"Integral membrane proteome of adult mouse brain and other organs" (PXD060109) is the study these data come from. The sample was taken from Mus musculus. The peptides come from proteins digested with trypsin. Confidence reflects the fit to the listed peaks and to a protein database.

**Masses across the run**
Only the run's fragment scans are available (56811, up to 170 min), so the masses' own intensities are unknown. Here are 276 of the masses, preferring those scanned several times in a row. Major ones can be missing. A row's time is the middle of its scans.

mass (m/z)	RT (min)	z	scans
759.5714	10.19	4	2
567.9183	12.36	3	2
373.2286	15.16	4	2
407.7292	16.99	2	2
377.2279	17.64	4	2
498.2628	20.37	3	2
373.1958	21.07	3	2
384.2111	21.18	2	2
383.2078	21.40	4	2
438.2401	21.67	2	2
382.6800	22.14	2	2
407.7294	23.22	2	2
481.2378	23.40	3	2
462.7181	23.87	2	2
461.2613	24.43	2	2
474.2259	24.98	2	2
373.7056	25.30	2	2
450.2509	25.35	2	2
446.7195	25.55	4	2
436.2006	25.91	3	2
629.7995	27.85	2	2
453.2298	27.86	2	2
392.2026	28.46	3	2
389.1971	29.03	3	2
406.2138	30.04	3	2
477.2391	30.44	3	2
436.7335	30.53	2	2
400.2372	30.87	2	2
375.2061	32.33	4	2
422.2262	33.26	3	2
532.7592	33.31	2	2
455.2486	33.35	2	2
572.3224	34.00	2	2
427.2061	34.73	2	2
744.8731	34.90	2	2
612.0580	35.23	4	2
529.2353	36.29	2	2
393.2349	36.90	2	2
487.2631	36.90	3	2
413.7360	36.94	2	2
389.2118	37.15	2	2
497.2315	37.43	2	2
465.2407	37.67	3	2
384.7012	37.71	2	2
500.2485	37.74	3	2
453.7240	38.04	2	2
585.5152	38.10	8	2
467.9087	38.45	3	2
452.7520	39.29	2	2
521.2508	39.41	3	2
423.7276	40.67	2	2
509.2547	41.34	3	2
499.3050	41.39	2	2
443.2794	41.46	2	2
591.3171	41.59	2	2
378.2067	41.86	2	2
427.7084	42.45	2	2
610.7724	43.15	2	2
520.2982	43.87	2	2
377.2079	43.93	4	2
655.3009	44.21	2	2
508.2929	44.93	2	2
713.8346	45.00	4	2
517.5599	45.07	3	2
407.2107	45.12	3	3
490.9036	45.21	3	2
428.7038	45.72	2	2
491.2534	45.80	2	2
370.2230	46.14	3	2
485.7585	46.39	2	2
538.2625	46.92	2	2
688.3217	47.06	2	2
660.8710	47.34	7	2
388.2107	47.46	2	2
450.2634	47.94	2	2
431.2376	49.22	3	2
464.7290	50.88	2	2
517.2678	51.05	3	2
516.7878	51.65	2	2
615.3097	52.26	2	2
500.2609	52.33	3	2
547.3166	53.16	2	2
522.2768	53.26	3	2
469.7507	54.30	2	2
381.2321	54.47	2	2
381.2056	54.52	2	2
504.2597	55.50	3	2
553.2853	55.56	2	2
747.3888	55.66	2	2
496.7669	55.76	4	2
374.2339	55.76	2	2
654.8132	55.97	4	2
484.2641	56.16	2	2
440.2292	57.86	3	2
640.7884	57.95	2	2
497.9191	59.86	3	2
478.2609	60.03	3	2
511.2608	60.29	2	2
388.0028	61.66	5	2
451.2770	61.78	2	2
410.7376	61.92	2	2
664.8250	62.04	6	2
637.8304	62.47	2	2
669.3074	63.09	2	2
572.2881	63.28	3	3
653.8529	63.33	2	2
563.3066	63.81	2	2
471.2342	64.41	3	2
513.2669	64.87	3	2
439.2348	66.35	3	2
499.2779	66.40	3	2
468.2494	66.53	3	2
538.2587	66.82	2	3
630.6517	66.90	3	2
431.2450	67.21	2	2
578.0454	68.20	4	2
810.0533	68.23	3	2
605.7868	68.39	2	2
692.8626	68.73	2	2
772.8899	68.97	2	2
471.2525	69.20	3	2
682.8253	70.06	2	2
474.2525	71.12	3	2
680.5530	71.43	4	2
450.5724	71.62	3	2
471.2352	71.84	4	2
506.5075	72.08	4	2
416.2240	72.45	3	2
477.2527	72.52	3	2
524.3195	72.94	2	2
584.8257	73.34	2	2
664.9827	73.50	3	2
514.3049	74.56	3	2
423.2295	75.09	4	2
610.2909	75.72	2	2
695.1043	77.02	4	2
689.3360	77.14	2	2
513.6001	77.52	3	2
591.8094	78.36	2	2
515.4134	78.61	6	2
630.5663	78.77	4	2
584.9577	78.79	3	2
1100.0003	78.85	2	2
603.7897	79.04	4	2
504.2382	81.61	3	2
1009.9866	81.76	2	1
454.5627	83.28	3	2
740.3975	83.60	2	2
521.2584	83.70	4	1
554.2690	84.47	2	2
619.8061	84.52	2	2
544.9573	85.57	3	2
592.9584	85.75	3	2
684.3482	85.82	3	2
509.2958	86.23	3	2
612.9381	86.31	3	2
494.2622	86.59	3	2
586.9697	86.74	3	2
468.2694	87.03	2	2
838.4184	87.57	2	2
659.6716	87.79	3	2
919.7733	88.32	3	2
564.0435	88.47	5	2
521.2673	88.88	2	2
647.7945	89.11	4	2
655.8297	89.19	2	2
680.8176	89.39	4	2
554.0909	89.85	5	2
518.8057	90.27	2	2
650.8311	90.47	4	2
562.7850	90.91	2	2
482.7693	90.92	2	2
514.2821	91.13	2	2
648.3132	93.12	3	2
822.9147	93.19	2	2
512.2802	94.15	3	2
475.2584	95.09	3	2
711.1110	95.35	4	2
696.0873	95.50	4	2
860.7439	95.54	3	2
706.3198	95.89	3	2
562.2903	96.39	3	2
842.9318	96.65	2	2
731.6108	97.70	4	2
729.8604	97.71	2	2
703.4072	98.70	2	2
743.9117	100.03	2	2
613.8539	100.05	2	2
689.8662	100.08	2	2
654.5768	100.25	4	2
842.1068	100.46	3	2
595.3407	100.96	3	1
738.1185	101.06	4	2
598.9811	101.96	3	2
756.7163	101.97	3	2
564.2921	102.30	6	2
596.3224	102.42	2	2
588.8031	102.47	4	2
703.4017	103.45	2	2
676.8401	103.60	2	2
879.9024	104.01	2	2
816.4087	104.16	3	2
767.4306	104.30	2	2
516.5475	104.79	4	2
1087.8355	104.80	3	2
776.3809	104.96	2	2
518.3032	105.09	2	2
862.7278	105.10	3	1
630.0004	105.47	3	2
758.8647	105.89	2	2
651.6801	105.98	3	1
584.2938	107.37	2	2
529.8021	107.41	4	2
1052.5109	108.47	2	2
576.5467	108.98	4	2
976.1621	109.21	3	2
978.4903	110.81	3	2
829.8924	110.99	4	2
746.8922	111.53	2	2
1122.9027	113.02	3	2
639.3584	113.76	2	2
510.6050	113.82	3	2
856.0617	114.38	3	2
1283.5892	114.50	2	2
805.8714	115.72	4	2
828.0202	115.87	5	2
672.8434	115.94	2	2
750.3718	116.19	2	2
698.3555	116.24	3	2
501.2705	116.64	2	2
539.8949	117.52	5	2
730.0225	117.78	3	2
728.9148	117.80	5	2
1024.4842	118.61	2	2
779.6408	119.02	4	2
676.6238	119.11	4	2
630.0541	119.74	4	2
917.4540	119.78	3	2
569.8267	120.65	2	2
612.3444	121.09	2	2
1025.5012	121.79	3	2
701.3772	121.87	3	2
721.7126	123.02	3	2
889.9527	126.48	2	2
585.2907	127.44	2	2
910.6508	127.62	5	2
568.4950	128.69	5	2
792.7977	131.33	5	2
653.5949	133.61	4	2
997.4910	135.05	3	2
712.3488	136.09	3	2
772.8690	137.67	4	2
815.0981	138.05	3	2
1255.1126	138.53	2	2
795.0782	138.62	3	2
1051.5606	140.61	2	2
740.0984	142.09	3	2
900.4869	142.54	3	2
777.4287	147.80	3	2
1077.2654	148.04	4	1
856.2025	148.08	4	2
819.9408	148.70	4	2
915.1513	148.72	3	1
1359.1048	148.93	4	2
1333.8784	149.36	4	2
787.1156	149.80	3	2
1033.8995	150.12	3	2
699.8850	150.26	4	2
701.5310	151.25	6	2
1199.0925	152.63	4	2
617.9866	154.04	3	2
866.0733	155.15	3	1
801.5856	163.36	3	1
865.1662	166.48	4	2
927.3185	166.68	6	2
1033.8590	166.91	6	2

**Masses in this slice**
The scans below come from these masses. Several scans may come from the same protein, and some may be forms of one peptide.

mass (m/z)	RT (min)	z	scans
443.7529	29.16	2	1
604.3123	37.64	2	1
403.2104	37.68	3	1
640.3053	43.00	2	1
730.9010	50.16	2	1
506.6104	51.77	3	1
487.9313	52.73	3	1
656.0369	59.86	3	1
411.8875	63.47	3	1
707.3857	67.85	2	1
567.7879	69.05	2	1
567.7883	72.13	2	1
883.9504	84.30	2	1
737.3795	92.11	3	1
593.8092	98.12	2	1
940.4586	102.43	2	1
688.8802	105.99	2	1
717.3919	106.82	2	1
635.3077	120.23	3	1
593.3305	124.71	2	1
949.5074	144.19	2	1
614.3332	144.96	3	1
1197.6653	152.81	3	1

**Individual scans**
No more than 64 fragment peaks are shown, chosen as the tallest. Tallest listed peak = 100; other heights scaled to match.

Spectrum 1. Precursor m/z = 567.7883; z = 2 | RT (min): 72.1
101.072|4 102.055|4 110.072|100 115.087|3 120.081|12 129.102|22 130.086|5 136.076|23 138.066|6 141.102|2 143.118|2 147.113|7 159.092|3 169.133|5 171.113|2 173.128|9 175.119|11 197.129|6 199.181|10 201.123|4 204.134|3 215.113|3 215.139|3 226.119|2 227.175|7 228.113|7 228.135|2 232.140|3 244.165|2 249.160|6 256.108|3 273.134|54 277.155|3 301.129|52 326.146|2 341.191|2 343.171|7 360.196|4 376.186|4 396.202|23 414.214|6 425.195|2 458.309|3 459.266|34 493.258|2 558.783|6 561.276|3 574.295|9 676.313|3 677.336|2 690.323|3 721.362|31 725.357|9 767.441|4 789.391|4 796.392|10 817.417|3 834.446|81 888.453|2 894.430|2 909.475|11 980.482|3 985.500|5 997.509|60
Fragment annotation: no ion series assigned
Proposed peptides: unassigned

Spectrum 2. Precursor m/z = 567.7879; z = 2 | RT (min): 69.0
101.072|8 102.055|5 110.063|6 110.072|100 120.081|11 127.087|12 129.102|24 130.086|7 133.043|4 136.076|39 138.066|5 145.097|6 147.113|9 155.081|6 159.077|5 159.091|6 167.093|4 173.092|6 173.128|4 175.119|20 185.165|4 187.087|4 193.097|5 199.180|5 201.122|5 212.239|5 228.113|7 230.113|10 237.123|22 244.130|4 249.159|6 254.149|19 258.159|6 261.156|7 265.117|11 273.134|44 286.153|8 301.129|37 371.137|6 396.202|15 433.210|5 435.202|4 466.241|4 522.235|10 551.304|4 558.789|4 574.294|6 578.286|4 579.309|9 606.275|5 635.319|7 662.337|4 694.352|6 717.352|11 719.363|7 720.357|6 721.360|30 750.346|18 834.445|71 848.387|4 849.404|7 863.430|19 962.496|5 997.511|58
Fragment annotation: 101.072 Imm-Q, 110.072 Imm-H, 120.081 Imm-F, 136.076 Imm-Y, 175.119 y1, 273.134 a2, 286.153 y2-NH3, 301.129 b2, 396.202 b3-H2O, 433.210 int(LFD[Carbamidomethyl]), 574.294 y4, 721.360 y5, 834.445 y6, 997.511 y7
Proposed peptides:
  HYLFD[Carbamidomethyl]VQR | 75%
  another sequence or form | 25%
Source protein: ATP synthase peripheral stalk subunit b, mitochondrial (Atp5pb, Q9CQQ7), if the peptide is right

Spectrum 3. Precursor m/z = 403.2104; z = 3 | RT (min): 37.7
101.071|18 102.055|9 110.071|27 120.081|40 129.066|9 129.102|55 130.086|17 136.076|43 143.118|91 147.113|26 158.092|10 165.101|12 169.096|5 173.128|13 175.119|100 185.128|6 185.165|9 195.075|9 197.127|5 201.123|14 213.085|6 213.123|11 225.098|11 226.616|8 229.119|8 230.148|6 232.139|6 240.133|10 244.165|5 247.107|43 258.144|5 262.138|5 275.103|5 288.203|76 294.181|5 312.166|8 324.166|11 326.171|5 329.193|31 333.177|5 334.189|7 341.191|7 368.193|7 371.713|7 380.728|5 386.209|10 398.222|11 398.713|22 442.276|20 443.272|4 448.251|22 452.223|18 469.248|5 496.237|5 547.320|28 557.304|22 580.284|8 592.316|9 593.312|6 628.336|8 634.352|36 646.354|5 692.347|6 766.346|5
Fragment annotation: 101.071 Imm-Q, 110.071 Imm-H, 158.092 y1-NH3, 165.101 y3²⁺, 175.119 y1, 225.098 b2, 226.616 b4²⁺, 232.139 y2, 312.166 y3-NH3, 324.166 b3, 326.171 int(DLP), 329.193 y3, 442.276 y4, 452.223 b4, 557.304 y5, 580.284 b5, 628.336 y6, 766.346 b7
Proposed peptides:
  HSVQQADLPGR | 99%
Source protein: Synaptotagmin-like protein 1 (Sytl1, Q99N80)

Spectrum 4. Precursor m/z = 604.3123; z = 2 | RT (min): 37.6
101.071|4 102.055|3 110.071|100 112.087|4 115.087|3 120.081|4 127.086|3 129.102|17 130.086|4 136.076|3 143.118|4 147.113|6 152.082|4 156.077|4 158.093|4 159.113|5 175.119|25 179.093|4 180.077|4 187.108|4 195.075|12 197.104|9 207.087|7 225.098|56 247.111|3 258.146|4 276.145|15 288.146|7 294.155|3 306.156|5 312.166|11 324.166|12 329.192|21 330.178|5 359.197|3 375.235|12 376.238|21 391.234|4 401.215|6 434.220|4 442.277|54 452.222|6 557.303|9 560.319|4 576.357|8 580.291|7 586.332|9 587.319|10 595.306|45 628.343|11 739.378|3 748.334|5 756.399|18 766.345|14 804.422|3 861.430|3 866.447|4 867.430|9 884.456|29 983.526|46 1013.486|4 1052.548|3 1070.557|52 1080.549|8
Same neutral mass as scan 3, in a different charge state and at about the same time. Recurring here: that scan's b3, b4, b7, y1, y3, y4, y5 and y6.
Fragment annotation: 101.071 Imm-Q, 110.071 Imm-H, 112.087 Imm-R-NH3, 158.093 y1-NH3, 159.113 int(SV-CO), 175.119 y1, 187.108 int(SV), 197.104 a2, 207.087 b2-H2O, 225.098 b2, 306.156 b3-H2O, 312.166 y3-NH3, 324.166 b3, 329.192 y3, 442.277 y4, 452.222 b4, 557.303 y5, 595.306 p-H2O²⁺, 628.343 y6, 739.378 y7-NH3, 748.334 b7-H2O, 756.399 y7, 766.345 b7, 866.447 y8-H2O, 867.430 y8-NH3, 884.456 y8, 983.526 y9, 1052.548 y10-H2O, 1070.557 y10
Proposed peptides:
  HSVQQADLPGR | 99%
Source protein: Synaptotagmin-like protein 1 (Sytl1, Q99N80)

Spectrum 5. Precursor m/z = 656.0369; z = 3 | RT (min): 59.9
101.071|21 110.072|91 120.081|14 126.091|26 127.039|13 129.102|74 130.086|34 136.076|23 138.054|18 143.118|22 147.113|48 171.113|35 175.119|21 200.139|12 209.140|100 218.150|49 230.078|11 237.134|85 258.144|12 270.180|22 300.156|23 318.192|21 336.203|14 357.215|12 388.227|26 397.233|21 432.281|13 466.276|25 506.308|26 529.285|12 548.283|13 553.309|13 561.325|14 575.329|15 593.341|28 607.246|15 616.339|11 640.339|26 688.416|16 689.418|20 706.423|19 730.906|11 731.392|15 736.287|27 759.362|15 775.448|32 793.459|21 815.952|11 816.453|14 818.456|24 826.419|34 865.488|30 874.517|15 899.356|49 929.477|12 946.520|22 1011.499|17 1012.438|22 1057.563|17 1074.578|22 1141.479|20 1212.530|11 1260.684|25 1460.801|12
Fragment annotation: 101.071 Imm-Q, 110.072 Imm-H, 126.091 Imm-K(ac)-NH3, 129.102 y1-H2O, 130.086 y1-NH3, 143.118 Imm-K(ac), 147.113 y1, 200.139 y2-H2O, 209.140 a2, 218.150 y2, 237.134 b2, 258.144 int(K[Acetyl]S), 270.180 int(VK[Acetyl]), 318.192 b3-H2O, 336.203 b3, 357.215 int(VK[Acetyl]S), 388.227 b7-H2O²⁺, 397.233 b7²⁺, 432.281 y4, 506.308 b4, 529.285 y9-NH3²⁺, 561.325 y5, 575.329 b5-H2O, 593.341 b5, 688.416 b6-H2O, 689.418 y6, 706.423 b6, 730.906 y13²⁺, 775.448 b7-H2O, 793.459 b7, 815.952 y14²⁺, 816.453 y14²⁺ M+1, 818.456 y7, 865.488 y15²⁺, 874.517 b8-H2O, 946.520 y8, 1074.578 y9, 1260.684 y11, 1460.801 y13
Proposed peptides:
  HVVK[Acetyl]SISVQQEKETIAK | 90%
Source protein: ATP synthase peripheral stalk subunit b, mitochondrial (Atp5pb, Q9CQQ7)

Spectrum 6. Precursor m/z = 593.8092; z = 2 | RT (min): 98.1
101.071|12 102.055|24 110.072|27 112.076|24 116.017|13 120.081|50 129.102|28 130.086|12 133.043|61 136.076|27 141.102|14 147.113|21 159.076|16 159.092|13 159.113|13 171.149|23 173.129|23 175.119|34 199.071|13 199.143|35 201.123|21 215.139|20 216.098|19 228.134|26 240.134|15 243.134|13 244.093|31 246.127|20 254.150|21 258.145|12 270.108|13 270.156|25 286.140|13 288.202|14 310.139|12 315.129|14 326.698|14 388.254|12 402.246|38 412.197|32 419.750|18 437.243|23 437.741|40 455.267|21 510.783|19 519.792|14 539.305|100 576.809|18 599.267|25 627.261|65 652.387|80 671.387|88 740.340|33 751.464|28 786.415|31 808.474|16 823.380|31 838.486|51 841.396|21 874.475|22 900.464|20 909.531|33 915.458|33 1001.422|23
Fragment annotation: 101.071 Imm-Q, 102.055 Imm-E, 129.102 y1-H2O, 130.086 y1-NH3, 147.113 y1, 159.076 b2, 159.092 Imm-W, 254.150 b3-H2O, 388.254 y3, 671.387 y5, 786.415 y6, 915.458 y7
Proposed peptides:
  ASLEDPWQLK | 90%
Source protein: Synaptotagmin-like protein 1 (Sytl1, Q99N80)

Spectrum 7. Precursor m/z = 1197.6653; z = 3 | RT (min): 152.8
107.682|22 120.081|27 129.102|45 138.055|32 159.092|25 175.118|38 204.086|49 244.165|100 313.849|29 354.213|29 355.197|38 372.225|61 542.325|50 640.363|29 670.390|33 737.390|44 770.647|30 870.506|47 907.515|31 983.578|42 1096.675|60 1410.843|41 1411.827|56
Fragment annotation: 129.102 a2, 244.165 y2, 354.213 y3-H2O, 355.197 y3-NH3, 372.225 y3, 542.325 y5, 640.363 b7, 670.390 y6, 870.506 y8, 907.515 b10-H2O, 983.578 y9, 1096.675 y10, 1410.843 y13
Proposed peptides:
  GVVDGVLATINLQSQQELMALNTVLLSIQGIQPK | 90%
Source protein: Beta-galactosidase-1-like protein 2 (Glb1l2, Q3UPY5)

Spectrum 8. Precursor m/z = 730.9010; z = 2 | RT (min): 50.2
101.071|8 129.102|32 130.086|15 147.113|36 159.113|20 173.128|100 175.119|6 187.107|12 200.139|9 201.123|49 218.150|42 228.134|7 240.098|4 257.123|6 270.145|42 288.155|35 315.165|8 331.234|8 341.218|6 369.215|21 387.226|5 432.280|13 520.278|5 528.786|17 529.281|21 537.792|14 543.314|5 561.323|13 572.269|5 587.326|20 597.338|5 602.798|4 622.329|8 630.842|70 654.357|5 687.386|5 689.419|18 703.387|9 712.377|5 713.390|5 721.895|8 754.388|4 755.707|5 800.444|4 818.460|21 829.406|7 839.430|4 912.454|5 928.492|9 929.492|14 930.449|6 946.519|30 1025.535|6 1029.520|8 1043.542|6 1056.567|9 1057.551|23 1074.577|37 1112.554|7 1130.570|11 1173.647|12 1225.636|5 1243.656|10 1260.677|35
Compared with scan 5, this peptide measures about 505.30 Da lighter. Recurring here: that scan's y2, y4, y5, y6, y7, y8, y9 and y11. Moved by the same mass: that scan's b6 to 201.123 (b2 here), b7 to 288.155 (b3 here).
Fragment annotation: 101.071 Imm-Q, 129.102 y1-H2O, 130.086 y1-NH3, 147.113 y1, 159.113 int(SV-CO), 173.128 a2, 187.107 int(SV), 200.139 y2-H2O, 201.123 b2, 218.150 y2, 228.134 int(VQ), 257.123 int(QQ), 270.145 b3-H2O, 288.155 b3, 315.165 int(SVQ), 331.234 y3, 369.215 b4-H2O, 387.226 b4, 432.280 y4, 528.786 y9-H2O²⁺, 529.281 y9-NH3²⁺, 537.792 y9²⁺, 543.314 y5-H2O, 561.323 y5, 587.326 y10²⁺, 622.329 b11²⁺, 630.842 y11²⁺, 687.386 y12²⁺, 689.419 y6, 721.895 p-H2O²⁺, 800.444 y7-H2O, 818.460 y7, 929.492 y8-NH3, 946.519 y8, 1029.520 b9, 1056.567 y9-H2O, 1057.551 y9-NH3, 1074.577 y9, 1112.554 b10-H2O, 1130.570 b10, 1173.647 y10, 1225.636 b11-H2O, 1243.656 b11, 1260.677 y11
Proposed peptides:
  SISVQQEKETIAK | 99%
Source protein: ATP synthase peripheral stalk subunit b, mitochondrial (Atp5pb, Q9CQQ7)

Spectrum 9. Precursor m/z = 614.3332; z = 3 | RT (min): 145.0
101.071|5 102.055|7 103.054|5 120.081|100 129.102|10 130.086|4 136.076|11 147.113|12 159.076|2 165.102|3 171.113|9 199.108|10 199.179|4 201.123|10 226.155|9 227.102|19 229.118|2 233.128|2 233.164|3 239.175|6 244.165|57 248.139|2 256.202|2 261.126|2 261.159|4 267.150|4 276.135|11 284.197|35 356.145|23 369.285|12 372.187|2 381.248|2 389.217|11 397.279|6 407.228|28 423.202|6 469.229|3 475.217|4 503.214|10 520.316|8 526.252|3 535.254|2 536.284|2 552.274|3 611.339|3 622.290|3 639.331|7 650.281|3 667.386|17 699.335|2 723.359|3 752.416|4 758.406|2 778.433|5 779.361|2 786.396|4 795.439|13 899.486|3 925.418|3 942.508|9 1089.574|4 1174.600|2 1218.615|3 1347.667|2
Fragment annotation: 101.071 Imm-Q, 102.055 Imm-E, 120.081 Imm-F, 129.102 y1-H2O, 130.086 y1-NH3, 136.076 Imm-Y, 147.113 y1, 171.113 b2, 199.108 int(PE-CO), 226.155 y2-H2O, 227.102 int(PE), 233.164 int(FL-CO), 244.165 y2, 248.139 int(FQ-CO), 256.202 a3, 261.159 int(FL), 276.135 int(FQ), 284.197 b3, 356.145 int(PEE), 369.285 a4, 381.248 int(GLIP), 389.217 y3-H2O, 397.279 b4, 407.228 y3, 423.202 int(FFQ), 469.229 int(IPEE), 503.214 int(PEEF), 520.316 y4, 536.284 int(FQFL), 650.281 int(PEEFF), 667.386 y5, 752.416 b7, 795.439 y6, 899.486 b8, 942.508 y7, 1089.574 y8, 1218.615 y9, 1347.667 y10
Proposed peptides:
  LGLIPEEFFQFLYPK | 99%
Source protein: ATP synthase peripheral stalk subunit b, mitochondrial (Atp5pb, Q9CQQ7)

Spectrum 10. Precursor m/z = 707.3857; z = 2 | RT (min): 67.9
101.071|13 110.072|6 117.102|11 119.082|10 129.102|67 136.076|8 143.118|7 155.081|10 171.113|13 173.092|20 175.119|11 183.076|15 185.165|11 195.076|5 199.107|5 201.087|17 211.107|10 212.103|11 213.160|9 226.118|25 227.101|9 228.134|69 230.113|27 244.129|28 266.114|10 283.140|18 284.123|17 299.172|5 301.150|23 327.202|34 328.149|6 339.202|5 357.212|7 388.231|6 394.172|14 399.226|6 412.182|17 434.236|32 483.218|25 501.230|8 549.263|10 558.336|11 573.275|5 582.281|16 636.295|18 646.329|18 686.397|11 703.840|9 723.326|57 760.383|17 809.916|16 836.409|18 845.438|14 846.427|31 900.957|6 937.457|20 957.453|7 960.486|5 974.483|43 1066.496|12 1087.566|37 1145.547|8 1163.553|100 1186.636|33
Fragment annotation: 101.071 Imm-Q, 175.119 y1, 211.107 b2-NH3, 228.134 b2, 299.172 int(QGL), 327.202 b3, 388.231 y4, 558.336 y6, 686.397 y7, 846.427 y8, 957.453 y9-NH3, 974.483 y9, 1087.566 y10, 1186.636 y11
Proposed peptides:
  VQVIQC[Carbamidomethyl]QGLAAAR | 99%
Source protein: Synaptotagmin-like protein 1 (Sytl1, Q99N80)

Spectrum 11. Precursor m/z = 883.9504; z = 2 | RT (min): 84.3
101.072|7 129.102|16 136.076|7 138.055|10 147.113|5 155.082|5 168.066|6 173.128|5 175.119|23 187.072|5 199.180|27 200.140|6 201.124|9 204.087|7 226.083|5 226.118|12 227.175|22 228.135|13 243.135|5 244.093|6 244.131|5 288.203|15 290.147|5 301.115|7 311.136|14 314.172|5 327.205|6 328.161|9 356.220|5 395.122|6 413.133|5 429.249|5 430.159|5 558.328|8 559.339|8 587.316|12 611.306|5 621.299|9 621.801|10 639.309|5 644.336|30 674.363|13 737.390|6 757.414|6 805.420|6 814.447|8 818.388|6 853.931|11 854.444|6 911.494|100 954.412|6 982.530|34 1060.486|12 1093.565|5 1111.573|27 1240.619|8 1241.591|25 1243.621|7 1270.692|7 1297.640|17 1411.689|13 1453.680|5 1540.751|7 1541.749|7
Fragment annotation: 155.082 int(PG), 173.128 int(SL-CO), 175.119 y1, 187.072 int(GE), 199.180 a2, 201.124 int(SL), 226.083 int(EN-H2O), 226.118 int(APG), 227.175 b2, 228.135 int(GLG), 243.135 int(LE), 244.093 int(EN), 290.147 y2, 301.115 int(ENG), 356.220 b3, 430.159 int(ENGE), 587.316 y5, 639.309 b6-NH3, 644.336 y6, 757.414 y7, 814.447 y8, 818.388 y16-H2O²⁺, 911.494 y9, 982.530 y10, 1093.565 y11-H2O, 1111.573 y11, 1240.619 y12, 1297.640 y13, 1411.689 y14, 1540.751 y15, 1541.749 y15 M+1
Proposed peptides:
  ILENGEEAPGLGPSLDR | 99%
Source protein: Synaptotagmin-like protein 1 (Sytl1, Q99N80)

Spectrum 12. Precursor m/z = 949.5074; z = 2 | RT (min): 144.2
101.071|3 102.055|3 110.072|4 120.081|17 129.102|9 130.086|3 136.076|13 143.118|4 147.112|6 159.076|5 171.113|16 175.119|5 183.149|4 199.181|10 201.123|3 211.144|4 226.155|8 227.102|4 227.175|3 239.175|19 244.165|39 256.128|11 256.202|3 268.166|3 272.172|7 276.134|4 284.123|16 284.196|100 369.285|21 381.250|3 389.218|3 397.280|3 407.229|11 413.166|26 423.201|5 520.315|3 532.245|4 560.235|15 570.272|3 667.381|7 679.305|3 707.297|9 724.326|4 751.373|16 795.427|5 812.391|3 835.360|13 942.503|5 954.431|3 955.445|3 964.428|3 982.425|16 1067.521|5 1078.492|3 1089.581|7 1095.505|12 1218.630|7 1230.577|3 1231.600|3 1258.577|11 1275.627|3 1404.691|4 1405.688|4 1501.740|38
Against scan 9, this peptide measures about 57.02 Da heavier. The peaks in common include scan 9's y2, y3, y4, y5, y6, y7, y8 and y9. Shifted by that mass: scan 9's y10 to 1404.691.
Fragment annotation: 101.071 Imm-Q, 102.055 Imm-E, 120.081 Imm-F, 129.102 y1-H2O, 130.086 y1-NH3, 136.076 Imm-Y, 143.118 a2, 147.112 y1, 171.113 b2, 183.149 int(IP-CO), 199.181 int(LI-CO), 211.144 int(IP), 226.155 y2-H2O, 227.175 int(LI), 244.165 y2, 256.128 int(PE[Carbamidomethyl]-CO), 256.202 a3, 276.134 int(FQ), 284.123 int(PE[Carbamidomethyl]), 284.196 b3, 369.285 a4, 381.250 int(GLIP), 389.218 y3-H2O, 397.280 b4, 407.229 y3, 413.166 int(PE[Carbamidomethyl]E), 423.201 int(FFQ), 520.315 y4, 560.235 int(PE[Carbamidomethyl]EF), 570.272 int(FFQF), 667.381 y5, 751.373 y11²⁺, 795.427 y6, 835.360 int(PE[Carbamidomethyl]EFFQ), 942.503 y7, 1089.581 y8, 1218.630 y9, 1404.691 y10, 1405.688 y10 M+1, 1501.740 y11
Proposed peptides:
  LGLIPE[Carbamidomethyl]EFFQFLYPK | 55%
  LGLIPEE[Carbamidomethyl]FFQFLYPK | 20%
  another sequence or form | 25%
The peaks do not settle the modification site.
Source protein: ATP synthase peripheral stalk subunit b, mitochondrial (Atp5pb, Q9CQQ7), if the peptide is right

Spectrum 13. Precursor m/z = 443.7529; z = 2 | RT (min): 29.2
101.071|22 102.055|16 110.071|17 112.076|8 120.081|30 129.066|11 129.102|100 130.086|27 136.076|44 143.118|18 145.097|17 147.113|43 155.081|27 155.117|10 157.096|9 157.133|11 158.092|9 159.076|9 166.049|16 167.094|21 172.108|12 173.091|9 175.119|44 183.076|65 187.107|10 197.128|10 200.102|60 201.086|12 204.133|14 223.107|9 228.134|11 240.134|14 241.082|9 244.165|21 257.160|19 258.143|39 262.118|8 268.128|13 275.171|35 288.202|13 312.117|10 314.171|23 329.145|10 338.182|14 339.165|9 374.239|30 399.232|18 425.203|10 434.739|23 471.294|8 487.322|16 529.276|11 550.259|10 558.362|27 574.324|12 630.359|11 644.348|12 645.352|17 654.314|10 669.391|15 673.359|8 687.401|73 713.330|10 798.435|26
Fragment annotation: 101.071 Imm-Q, 129.102 y1-H2O, 130.086 y1-NH3, 147.113 y1, 172.108 a2, 183.076 b2-NH3, 200.102 b2, 244.165 y4²⁺, 257.160 y2-H2O, 258.143 y2-NH3, 275.171 y2, 312.117 b3-NH3, 314.171 int(Q[Deamidated]AL), 329.145 b3, 374.239 y3, 487.322 y4, 558.362 y5, 687.401 y6, 798.435 y7-NH3
Proposed peptides:
  AQQ[Deamidated]ALVQK | 99%
Source protein: ATP synthase peripheral stalk subunit b, mitochondrial (Atp5pb, Q9CQQ7)

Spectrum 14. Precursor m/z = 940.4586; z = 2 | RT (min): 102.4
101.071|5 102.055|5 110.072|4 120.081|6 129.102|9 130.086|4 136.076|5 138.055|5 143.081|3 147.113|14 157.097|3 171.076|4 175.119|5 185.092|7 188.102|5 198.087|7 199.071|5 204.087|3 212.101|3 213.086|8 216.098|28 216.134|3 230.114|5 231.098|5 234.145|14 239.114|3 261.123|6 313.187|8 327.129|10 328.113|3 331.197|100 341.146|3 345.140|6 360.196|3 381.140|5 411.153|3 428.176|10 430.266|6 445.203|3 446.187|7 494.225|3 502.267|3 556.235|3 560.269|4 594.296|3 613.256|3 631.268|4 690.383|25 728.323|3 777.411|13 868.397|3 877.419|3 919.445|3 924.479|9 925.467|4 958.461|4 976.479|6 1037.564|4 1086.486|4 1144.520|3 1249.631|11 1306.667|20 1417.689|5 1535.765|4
Fragment annotation: 101.071 Imm-Q, 102.055 Imm-E, 120.081 Imm-F, 129.102 y1-H2O, 130.086 y1-NH3, 136.076 Imm-Y, 147.113 y1, 157.097 int(SP-CO), 185.092 int(SP), 188.102 a2, 198.087 b2-H2O, 199.071 b2-NH3, 212.101 int(TQ-H2O), 213.086 int(PD), 216.098 b2, 216.134 y2-H2O, 230.114 int(TQ), 231.098 int(TE), 234.145 y2, 261.123 int(PY), 313.187 y3-H2O, 327.129 b3-H2O, 328.113 b3-NH3, 331.197 y3, 345.140 b3, 428.176 b4-H2O, 430.266 y4, 446.187 b4, 556.235 b5-H2O, 560.269 int(PDLFS), 613.256 b6-H2O, 631.268 b6, 690.383 y6, 728.323 b7, 777.411 y7, 924.479 y8, 1037.564 y9, 1306.667 y12, 1417.689 y13-NH3, 1535.765 y14
Proposed peptides:
  NTETQGPDLFSPYVPSK | 99%
Source protein: a variant or close relative of Synaptotagmin-like protein 1 (Sytl1, Q99N80)

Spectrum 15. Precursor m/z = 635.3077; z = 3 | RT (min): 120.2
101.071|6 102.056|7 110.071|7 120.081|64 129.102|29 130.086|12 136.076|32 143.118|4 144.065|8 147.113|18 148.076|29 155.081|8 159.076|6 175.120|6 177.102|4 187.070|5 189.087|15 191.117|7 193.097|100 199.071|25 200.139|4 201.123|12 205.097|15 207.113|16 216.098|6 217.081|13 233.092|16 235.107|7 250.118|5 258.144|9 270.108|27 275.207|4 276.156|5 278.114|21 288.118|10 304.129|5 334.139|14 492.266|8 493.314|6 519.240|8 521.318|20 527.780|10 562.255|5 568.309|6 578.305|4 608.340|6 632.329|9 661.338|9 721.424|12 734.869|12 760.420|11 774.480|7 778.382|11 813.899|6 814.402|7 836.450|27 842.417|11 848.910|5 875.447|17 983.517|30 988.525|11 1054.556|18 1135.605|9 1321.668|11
Fragment annotation: 102.056 Imm-E, 120.081 Imm-F, 129.102 y1-H2O, 130.086 y1-NH3, 136.076 Imm-Y, 147.113 y1, 159.076 int(AS), 177.102 int(FG-CO), 187.070 int(GE), 193.097 a1, 205.097 int(FG), 207.113 int(SF-CO), 216.098 int(GAS), 235.107 int(SF), 250.118 a2, 258.144 y2-H2O, 276.156 y2, 278.114 b2, 334.139 int(FGE), 519.240 y4, 568.309 y9²⁺, 632.329 y5, 661.338 y11²⁺, 734.869 y12²⁺, 760.420 y6, 778.382 y13²⁺, 813.899 y14²⁺, 814.402 y14²⁺ M+1, 842.417 y15²⁺, 875.447 y7, 988.525 y8, 1135.605 y9, 1321.668 y11
Proposed peptides:
  [Carbamidomethyl]-YGASFGEFIDKLNEEK | 85%
  another sequence or form | 15%
Source protein: ATP synthase peripheral stalk subunit b, mitochondrial (Atp5pb, Q9CQQ7)

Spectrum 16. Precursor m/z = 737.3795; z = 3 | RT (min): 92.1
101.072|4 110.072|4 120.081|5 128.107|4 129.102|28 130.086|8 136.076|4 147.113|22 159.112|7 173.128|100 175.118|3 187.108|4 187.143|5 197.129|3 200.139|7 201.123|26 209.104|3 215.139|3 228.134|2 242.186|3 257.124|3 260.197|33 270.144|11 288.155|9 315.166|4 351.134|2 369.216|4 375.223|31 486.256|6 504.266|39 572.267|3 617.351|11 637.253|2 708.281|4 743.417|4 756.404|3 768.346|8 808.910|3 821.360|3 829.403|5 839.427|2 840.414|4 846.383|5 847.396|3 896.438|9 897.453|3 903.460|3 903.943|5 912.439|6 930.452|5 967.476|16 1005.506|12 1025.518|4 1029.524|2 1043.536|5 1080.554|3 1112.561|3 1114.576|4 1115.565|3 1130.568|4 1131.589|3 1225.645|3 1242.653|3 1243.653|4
Against scan 8, the neutral mass is about 749.33 Da heavier. Recurring here: that scan's b2, b3, b9, b10, b11 and y1. Moved by the same mass, divided by the ion's charge: scan 8's y2 to 967.476 (y8 here), y3 to 1080.554 (y9 here), y11²⁺ to 1005.506 (y17²⁺ here).
Fragment annotation: 101.072 Imm-Q, 129.102 y1-H2O, 130.086 y1-NH3, 147.113 y1, 159.112 int(SV-CO), 173.128 a2, 187.108 int(SV), 187.143 int(TI-CO), 197.129 int(TI-H2O), 200.139 int(AK), 201.123 b2, 215.139 int(TI), 228.134 int(VQ), 242.186 y2-H2O, 257.124 int(QQ), 260.197 y2, 270.144 b3-H2O, 288.155 b3, 315.166 int(SVQ), 351.134 int(AKC[Trioxidation]), 369.216 b4-H2O, 375.223 y3, 486.256 y4-H2O, 504.266 y4, 617.351 y5, 768.346 y6, 839.427 y14-H2O²⁺, 896.438 y7, 903.943 y15-NH3²⁺, 967.476 y8, 1005.506 y17²⁺, 1029.524 b9, 1080.554 y9, 1112.561 b10-H2O, 1130.568 b10, 1225.645 b11-H2O, 1243.653 b11
Proposed peptides:
  SISVQQEKETIAKC[Trioxidation]IEDLK | 90%
Source protein: ATP synthase peripheral stalk subunit b, mitochondrial (Atp5pb, Q9CQQ7)

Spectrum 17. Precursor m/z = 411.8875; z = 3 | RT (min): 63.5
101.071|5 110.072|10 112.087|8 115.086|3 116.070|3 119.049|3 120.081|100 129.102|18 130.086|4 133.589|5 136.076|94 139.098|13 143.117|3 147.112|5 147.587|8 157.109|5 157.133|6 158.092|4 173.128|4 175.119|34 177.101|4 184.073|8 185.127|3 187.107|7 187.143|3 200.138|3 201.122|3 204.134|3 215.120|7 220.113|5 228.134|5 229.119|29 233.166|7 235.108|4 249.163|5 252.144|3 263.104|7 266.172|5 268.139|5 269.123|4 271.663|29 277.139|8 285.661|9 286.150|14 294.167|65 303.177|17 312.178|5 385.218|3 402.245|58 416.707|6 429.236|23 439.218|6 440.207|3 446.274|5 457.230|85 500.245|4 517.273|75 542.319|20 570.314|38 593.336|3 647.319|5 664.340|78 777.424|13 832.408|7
Fragment annotation: 101.071 Imm-Q, 110.072 Imm-H, 112.087 Imm-R-NH3, 120.081 Imm-F, 136.076 Imm-Y, 147.587 b2²⁺, 157.109 y1-H2O, 158.092 y1-NH3, 175.119 y1, 200.138 int(VQ-CO), 220.113 b3-H2O²⁺, 228.134 int(VQ), 229.119 b3²⁺, 235.108 int(FD-CO), 263.104 int(FD), 266.172 a2, 277.139 b2-NH3, 285.661 b4²⁺, 286.150 y2-NH3, 294.167 b2, 303.177 y2, 385.218 y3-NH3, 402.245 y3, 416.707 b6²⁺, 429.236 a3, 439.218 b3-H2O, 440.207 b3-NH3, 457.230 b3, 500.245 y4-NH3, 517.273 y4, 542.319 a4, 570.314 b4, 647.319 y5-NH3, 664.340 y5, 777.424 y6, 832.408 b6
Proposed peptides:
  RHYLFDVQR | 99%
Source protein: ATP synthase peripheral stalk subunit b, mitochondrial (Atp5pb, Q9CQQ7)

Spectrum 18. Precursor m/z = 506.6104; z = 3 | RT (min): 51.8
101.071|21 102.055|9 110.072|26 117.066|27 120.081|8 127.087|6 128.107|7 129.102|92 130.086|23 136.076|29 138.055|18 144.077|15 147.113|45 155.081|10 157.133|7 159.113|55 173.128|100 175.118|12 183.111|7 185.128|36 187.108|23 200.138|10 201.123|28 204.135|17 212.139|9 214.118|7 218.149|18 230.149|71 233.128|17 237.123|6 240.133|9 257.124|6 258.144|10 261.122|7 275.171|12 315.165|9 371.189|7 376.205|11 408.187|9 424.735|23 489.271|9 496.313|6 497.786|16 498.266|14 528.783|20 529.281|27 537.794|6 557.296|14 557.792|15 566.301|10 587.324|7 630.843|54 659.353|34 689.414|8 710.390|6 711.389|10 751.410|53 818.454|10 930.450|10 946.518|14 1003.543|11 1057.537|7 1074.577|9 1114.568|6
Fragment annotation: no ion series assigned
Proposed peptides: no confident match

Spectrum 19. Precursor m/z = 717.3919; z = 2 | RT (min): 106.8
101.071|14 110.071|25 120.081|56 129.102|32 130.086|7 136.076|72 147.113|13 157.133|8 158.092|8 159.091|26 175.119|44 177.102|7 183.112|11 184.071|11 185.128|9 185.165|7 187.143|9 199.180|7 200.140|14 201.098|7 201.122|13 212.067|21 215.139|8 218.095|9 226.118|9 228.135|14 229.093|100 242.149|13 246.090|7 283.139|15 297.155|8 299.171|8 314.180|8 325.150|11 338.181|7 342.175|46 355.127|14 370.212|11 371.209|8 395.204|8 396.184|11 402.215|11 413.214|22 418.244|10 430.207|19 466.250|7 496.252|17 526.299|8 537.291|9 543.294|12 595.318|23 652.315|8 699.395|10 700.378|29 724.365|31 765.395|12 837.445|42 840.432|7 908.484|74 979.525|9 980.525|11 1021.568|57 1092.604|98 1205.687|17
Fragment annotation: no ion series assigned
Proposed peptides: unassigned

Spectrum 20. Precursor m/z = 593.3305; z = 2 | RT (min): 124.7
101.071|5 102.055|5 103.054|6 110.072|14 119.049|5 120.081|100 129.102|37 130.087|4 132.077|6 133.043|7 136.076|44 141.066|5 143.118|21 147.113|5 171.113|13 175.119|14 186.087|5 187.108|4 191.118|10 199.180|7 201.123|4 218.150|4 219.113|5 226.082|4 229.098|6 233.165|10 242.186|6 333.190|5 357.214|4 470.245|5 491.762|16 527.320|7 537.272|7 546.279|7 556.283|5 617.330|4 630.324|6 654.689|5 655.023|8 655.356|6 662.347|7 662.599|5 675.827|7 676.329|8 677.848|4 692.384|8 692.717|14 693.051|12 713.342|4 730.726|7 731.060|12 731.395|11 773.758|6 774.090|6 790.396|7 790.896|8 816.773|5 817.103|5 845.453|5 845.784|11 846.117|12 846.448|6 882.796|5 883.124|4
Fragment annotation: no ion series assigned
Proposed peptides: none found

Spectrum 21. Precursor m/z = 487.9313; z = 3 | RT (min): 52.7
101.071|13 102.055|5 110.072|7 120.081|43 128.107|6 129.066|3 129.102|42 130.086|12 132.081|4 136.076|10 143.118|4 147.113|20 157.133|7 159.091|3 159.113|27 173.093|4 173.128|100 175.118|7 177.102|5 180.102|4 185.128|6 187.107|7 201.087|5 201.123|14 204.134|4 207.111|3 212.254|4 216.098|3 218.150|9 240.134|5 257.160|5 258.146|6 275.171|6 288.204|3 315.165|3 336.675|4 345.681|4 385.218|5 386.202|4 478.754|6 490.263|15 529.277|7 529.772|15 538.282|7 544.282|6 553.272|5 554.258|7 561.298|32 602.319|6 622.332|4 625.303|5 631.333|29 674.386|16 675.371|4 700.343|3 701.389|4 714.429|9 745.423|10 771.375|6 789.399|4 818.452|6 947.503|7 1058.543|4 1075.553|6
Against scan 8, the neutral mass is about 0.98 Da heavier. Recurring here: that scan's b2, y1, y2 and y7. Moved by the same mass, divided by the ion's charge: that scan's y8 to 947.503, y9 to 1075.553, y9²⁺ to 538.282, y11²⁺ to 631.333.
Fragment annotation: 101.071 Imm-Q, 102.055 Imm-E, 129.102 y1-H2O, 130.086 y1-NH3, 147.113 y1, 173.128 a2, 201.123 b2, 218.150 y2, 315.165 int(SVQ), 529.277 y9-H2O²⁺, 529.772 y9-NH3²⁺, 538.282 y9²⁺, 622.332 y11-H2O²⁺, 631.333 y11²⁺, 818.452 y7, 947.503 y8, 1058.543 y9-NH3, 1075.553 y9
Proposed peptides:
  SISVQQ[Deamidated]EKETIAK | 95%
Source protein: ATP synthase peripheral stalk subunit b, mitochondrial (Atp5pb, Q9CQQ7)

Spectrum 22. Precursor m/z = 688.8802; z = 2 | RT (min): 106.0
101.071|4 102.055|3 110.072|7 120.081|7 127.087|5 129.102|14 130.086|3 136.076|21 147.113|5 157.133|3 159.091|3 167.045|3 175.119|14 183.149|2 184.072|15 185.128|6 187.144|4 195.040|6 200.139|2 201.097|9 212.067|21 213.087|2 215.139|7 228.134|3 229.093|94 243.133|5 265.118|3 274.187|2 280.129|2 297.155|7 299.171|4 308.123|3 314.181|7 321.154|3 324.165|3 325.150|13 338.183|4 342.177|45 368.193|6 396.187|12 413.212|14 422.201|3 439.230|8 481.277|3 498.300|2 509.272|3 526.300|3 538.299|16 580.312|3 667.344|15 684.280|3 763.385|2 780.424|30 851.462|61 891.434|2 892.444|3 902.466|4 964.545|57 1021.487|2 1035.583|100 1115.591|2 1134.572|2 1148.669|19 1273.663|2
Fragment annotation: 102.055 Imm-E, 136.076 Imm-Y, 157.133 int(IA-CO), 175.119 y1, 185.128 int(IA), 200.139 int(NI-CO), 201.097 a2, 212.067 b2-NH3, 215.139 int(LE-CO), 228.134 int(NI), 229.093 b2, 243.133 int(LE), 265.118 int(TY), 299.171 int(NIA), 314.181 a3, 321.154 y2-NH3, 324.165 b3-H2O, 325.150 b3-NH3, 338.183 y2, 342.177 b3, 396.187 b4-NH3, 413.212 b4, 422.201 y3-NH3, 439.230 y3, 498.300 a5, 509.272 b5-NH3, 526.300 b5, 538.299 y4, 580.312 b6-NH3, 667.344 y5, 780.424 y6, 851.462 y7, 964.545 y8, 1035.583 y9, 1148.669 y10
Proposed peptides:
  NNIALALEVTYR | 99%
Source protein: ATP synthase peripheral stalk subunit b, mitochondrial (Atp5pb, Q9CQQ7)

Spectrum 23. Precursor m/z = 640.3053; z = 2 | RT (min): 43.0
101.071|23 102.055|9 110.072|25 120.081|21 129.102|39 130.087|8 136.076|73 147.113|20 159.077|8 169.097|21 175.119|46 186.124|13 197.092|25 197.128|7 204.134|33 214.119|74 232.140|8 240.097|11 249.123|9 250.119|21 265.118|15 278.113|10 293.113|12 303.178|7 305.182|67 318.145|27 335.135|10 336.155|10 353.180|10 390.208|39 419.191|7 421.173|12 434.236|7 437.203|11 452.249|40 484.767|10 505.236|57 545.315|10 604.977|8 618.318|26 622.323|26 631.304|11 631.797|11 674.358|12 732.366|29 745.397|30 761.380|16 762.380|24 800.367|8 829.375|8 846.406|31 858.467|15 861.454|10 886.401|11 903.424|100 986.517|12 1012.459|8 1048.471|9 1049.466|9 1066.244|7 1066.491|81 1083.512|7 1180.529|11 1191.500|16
Fragment annotation: 101.071 Imm-Q, 136.076 Imm-Y, 175.119 y1, 186.124 a2, 197.092 b2-NH3, 214.119 b2, 250.119 int(NY-CO), 278.113 int(NY), 303.178 y2, 335.135 int(NYG), 390.208 y3, 505.236 y4, 618.318 y5, 631.304 p-H2O²⁺, 631.797 p-NH3²⁺, 732.366 y6, 829.375 y7-NH3, 846.406 y7, 886.401 y8-NH3, 903.424 y8, 1048.471 y9-H2O, 1049.466 y9-NH3, 1066.491 y9, 1180.529 y10
Proposed peptides:
  VNYGNNIDSQR | 99%
Source protein: Beta-galactosidase-1-like protein 2 (Glb1l2, Q3UPY5)

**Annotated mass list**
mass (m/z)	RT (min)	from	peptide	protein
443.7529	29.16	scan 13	AQQ[Deamidated]ALVQK	Atp5pb
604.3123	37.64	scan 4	HSVQQADLPGR	Sytl1
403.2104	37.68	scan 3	HSVQQADLPGR	Sytl1
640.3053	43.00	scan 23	VNYGNNIDSQR	Glb1l2
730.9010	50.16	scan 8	SISVQQEKETIAK	Atp5pb
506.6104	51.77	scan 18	no label	-
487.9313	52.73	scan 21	SISVQQ[Deamidated]EKETIAK	Atp5pb
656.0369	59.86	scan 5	HVVK[Acetyl]SISVQQEKETIAK	Atp5pb
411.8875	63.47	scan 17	RHYLFDVQR	Atp5pb
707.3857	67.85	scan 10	VQVIQC[Carbamidomethyl]QGLAAAR	Sytl1
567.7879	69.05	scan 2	HYLFD[Carbamidomethyl]VQR (uncertain)	Atp5pb, if the peptide is right
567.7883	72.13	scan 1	no label	-
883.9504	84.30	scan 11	ILENGEEAPGLGPSLDR	Sytl1
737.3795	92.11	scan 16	SISVQQEKETIAKC[Trioxidation]IEDLK	Atp5pb
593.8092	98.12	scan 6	ASLEDPWQLK	Sytl1
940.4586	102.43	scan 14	NTETQGPDLFSPYVPSK	a variant or close relative of Sytl1
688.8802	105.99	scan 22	NNIALALEVTYR	Atp5pb
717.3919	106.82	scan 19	no label	-
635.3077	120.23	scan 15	[Carbamidomethyl]-YGASFGEFIDKLNEEK	Atp5pb
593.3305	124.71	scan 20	no label	-
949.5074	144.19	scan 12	LGLIPE[Carbamidomethyl]EFFQFLYPK (uncertain)	Atp5pb, if the peptide is right
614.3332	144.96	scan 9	LGLIPEEFFQFLYPK	Atp5pb
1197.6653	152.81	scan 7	GVVDGVLATINLQSQQELMALNTVLLSIQGIQPK	Glb1l2

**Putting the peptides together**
- Scans 3, 4, 6, 10, 11 and 14: 5 peptides of Synaptotagmin-like protein 1 (Sytl1, Q99N80) or of its close relatives.
- Scans 5, 8, 9, 13, 15, 16, 17, 21 and 22: 8 peptides of ATP synthase peripheral stalk subunit b, mitochondrial (Atp5pb, Q9CQQ7). These scans cover residues 56-70, 116-131, 155-183 and 222-244 of its 256 residues. Scans 2 and 12 may belong here too.
- Scans 7 and 23: 2 peptides of Beta-galactosidase-1-like protein 2 (Glb1l2, Q3UPY5). These scans cover residues 240-273 and 491-501 of its 636 residues.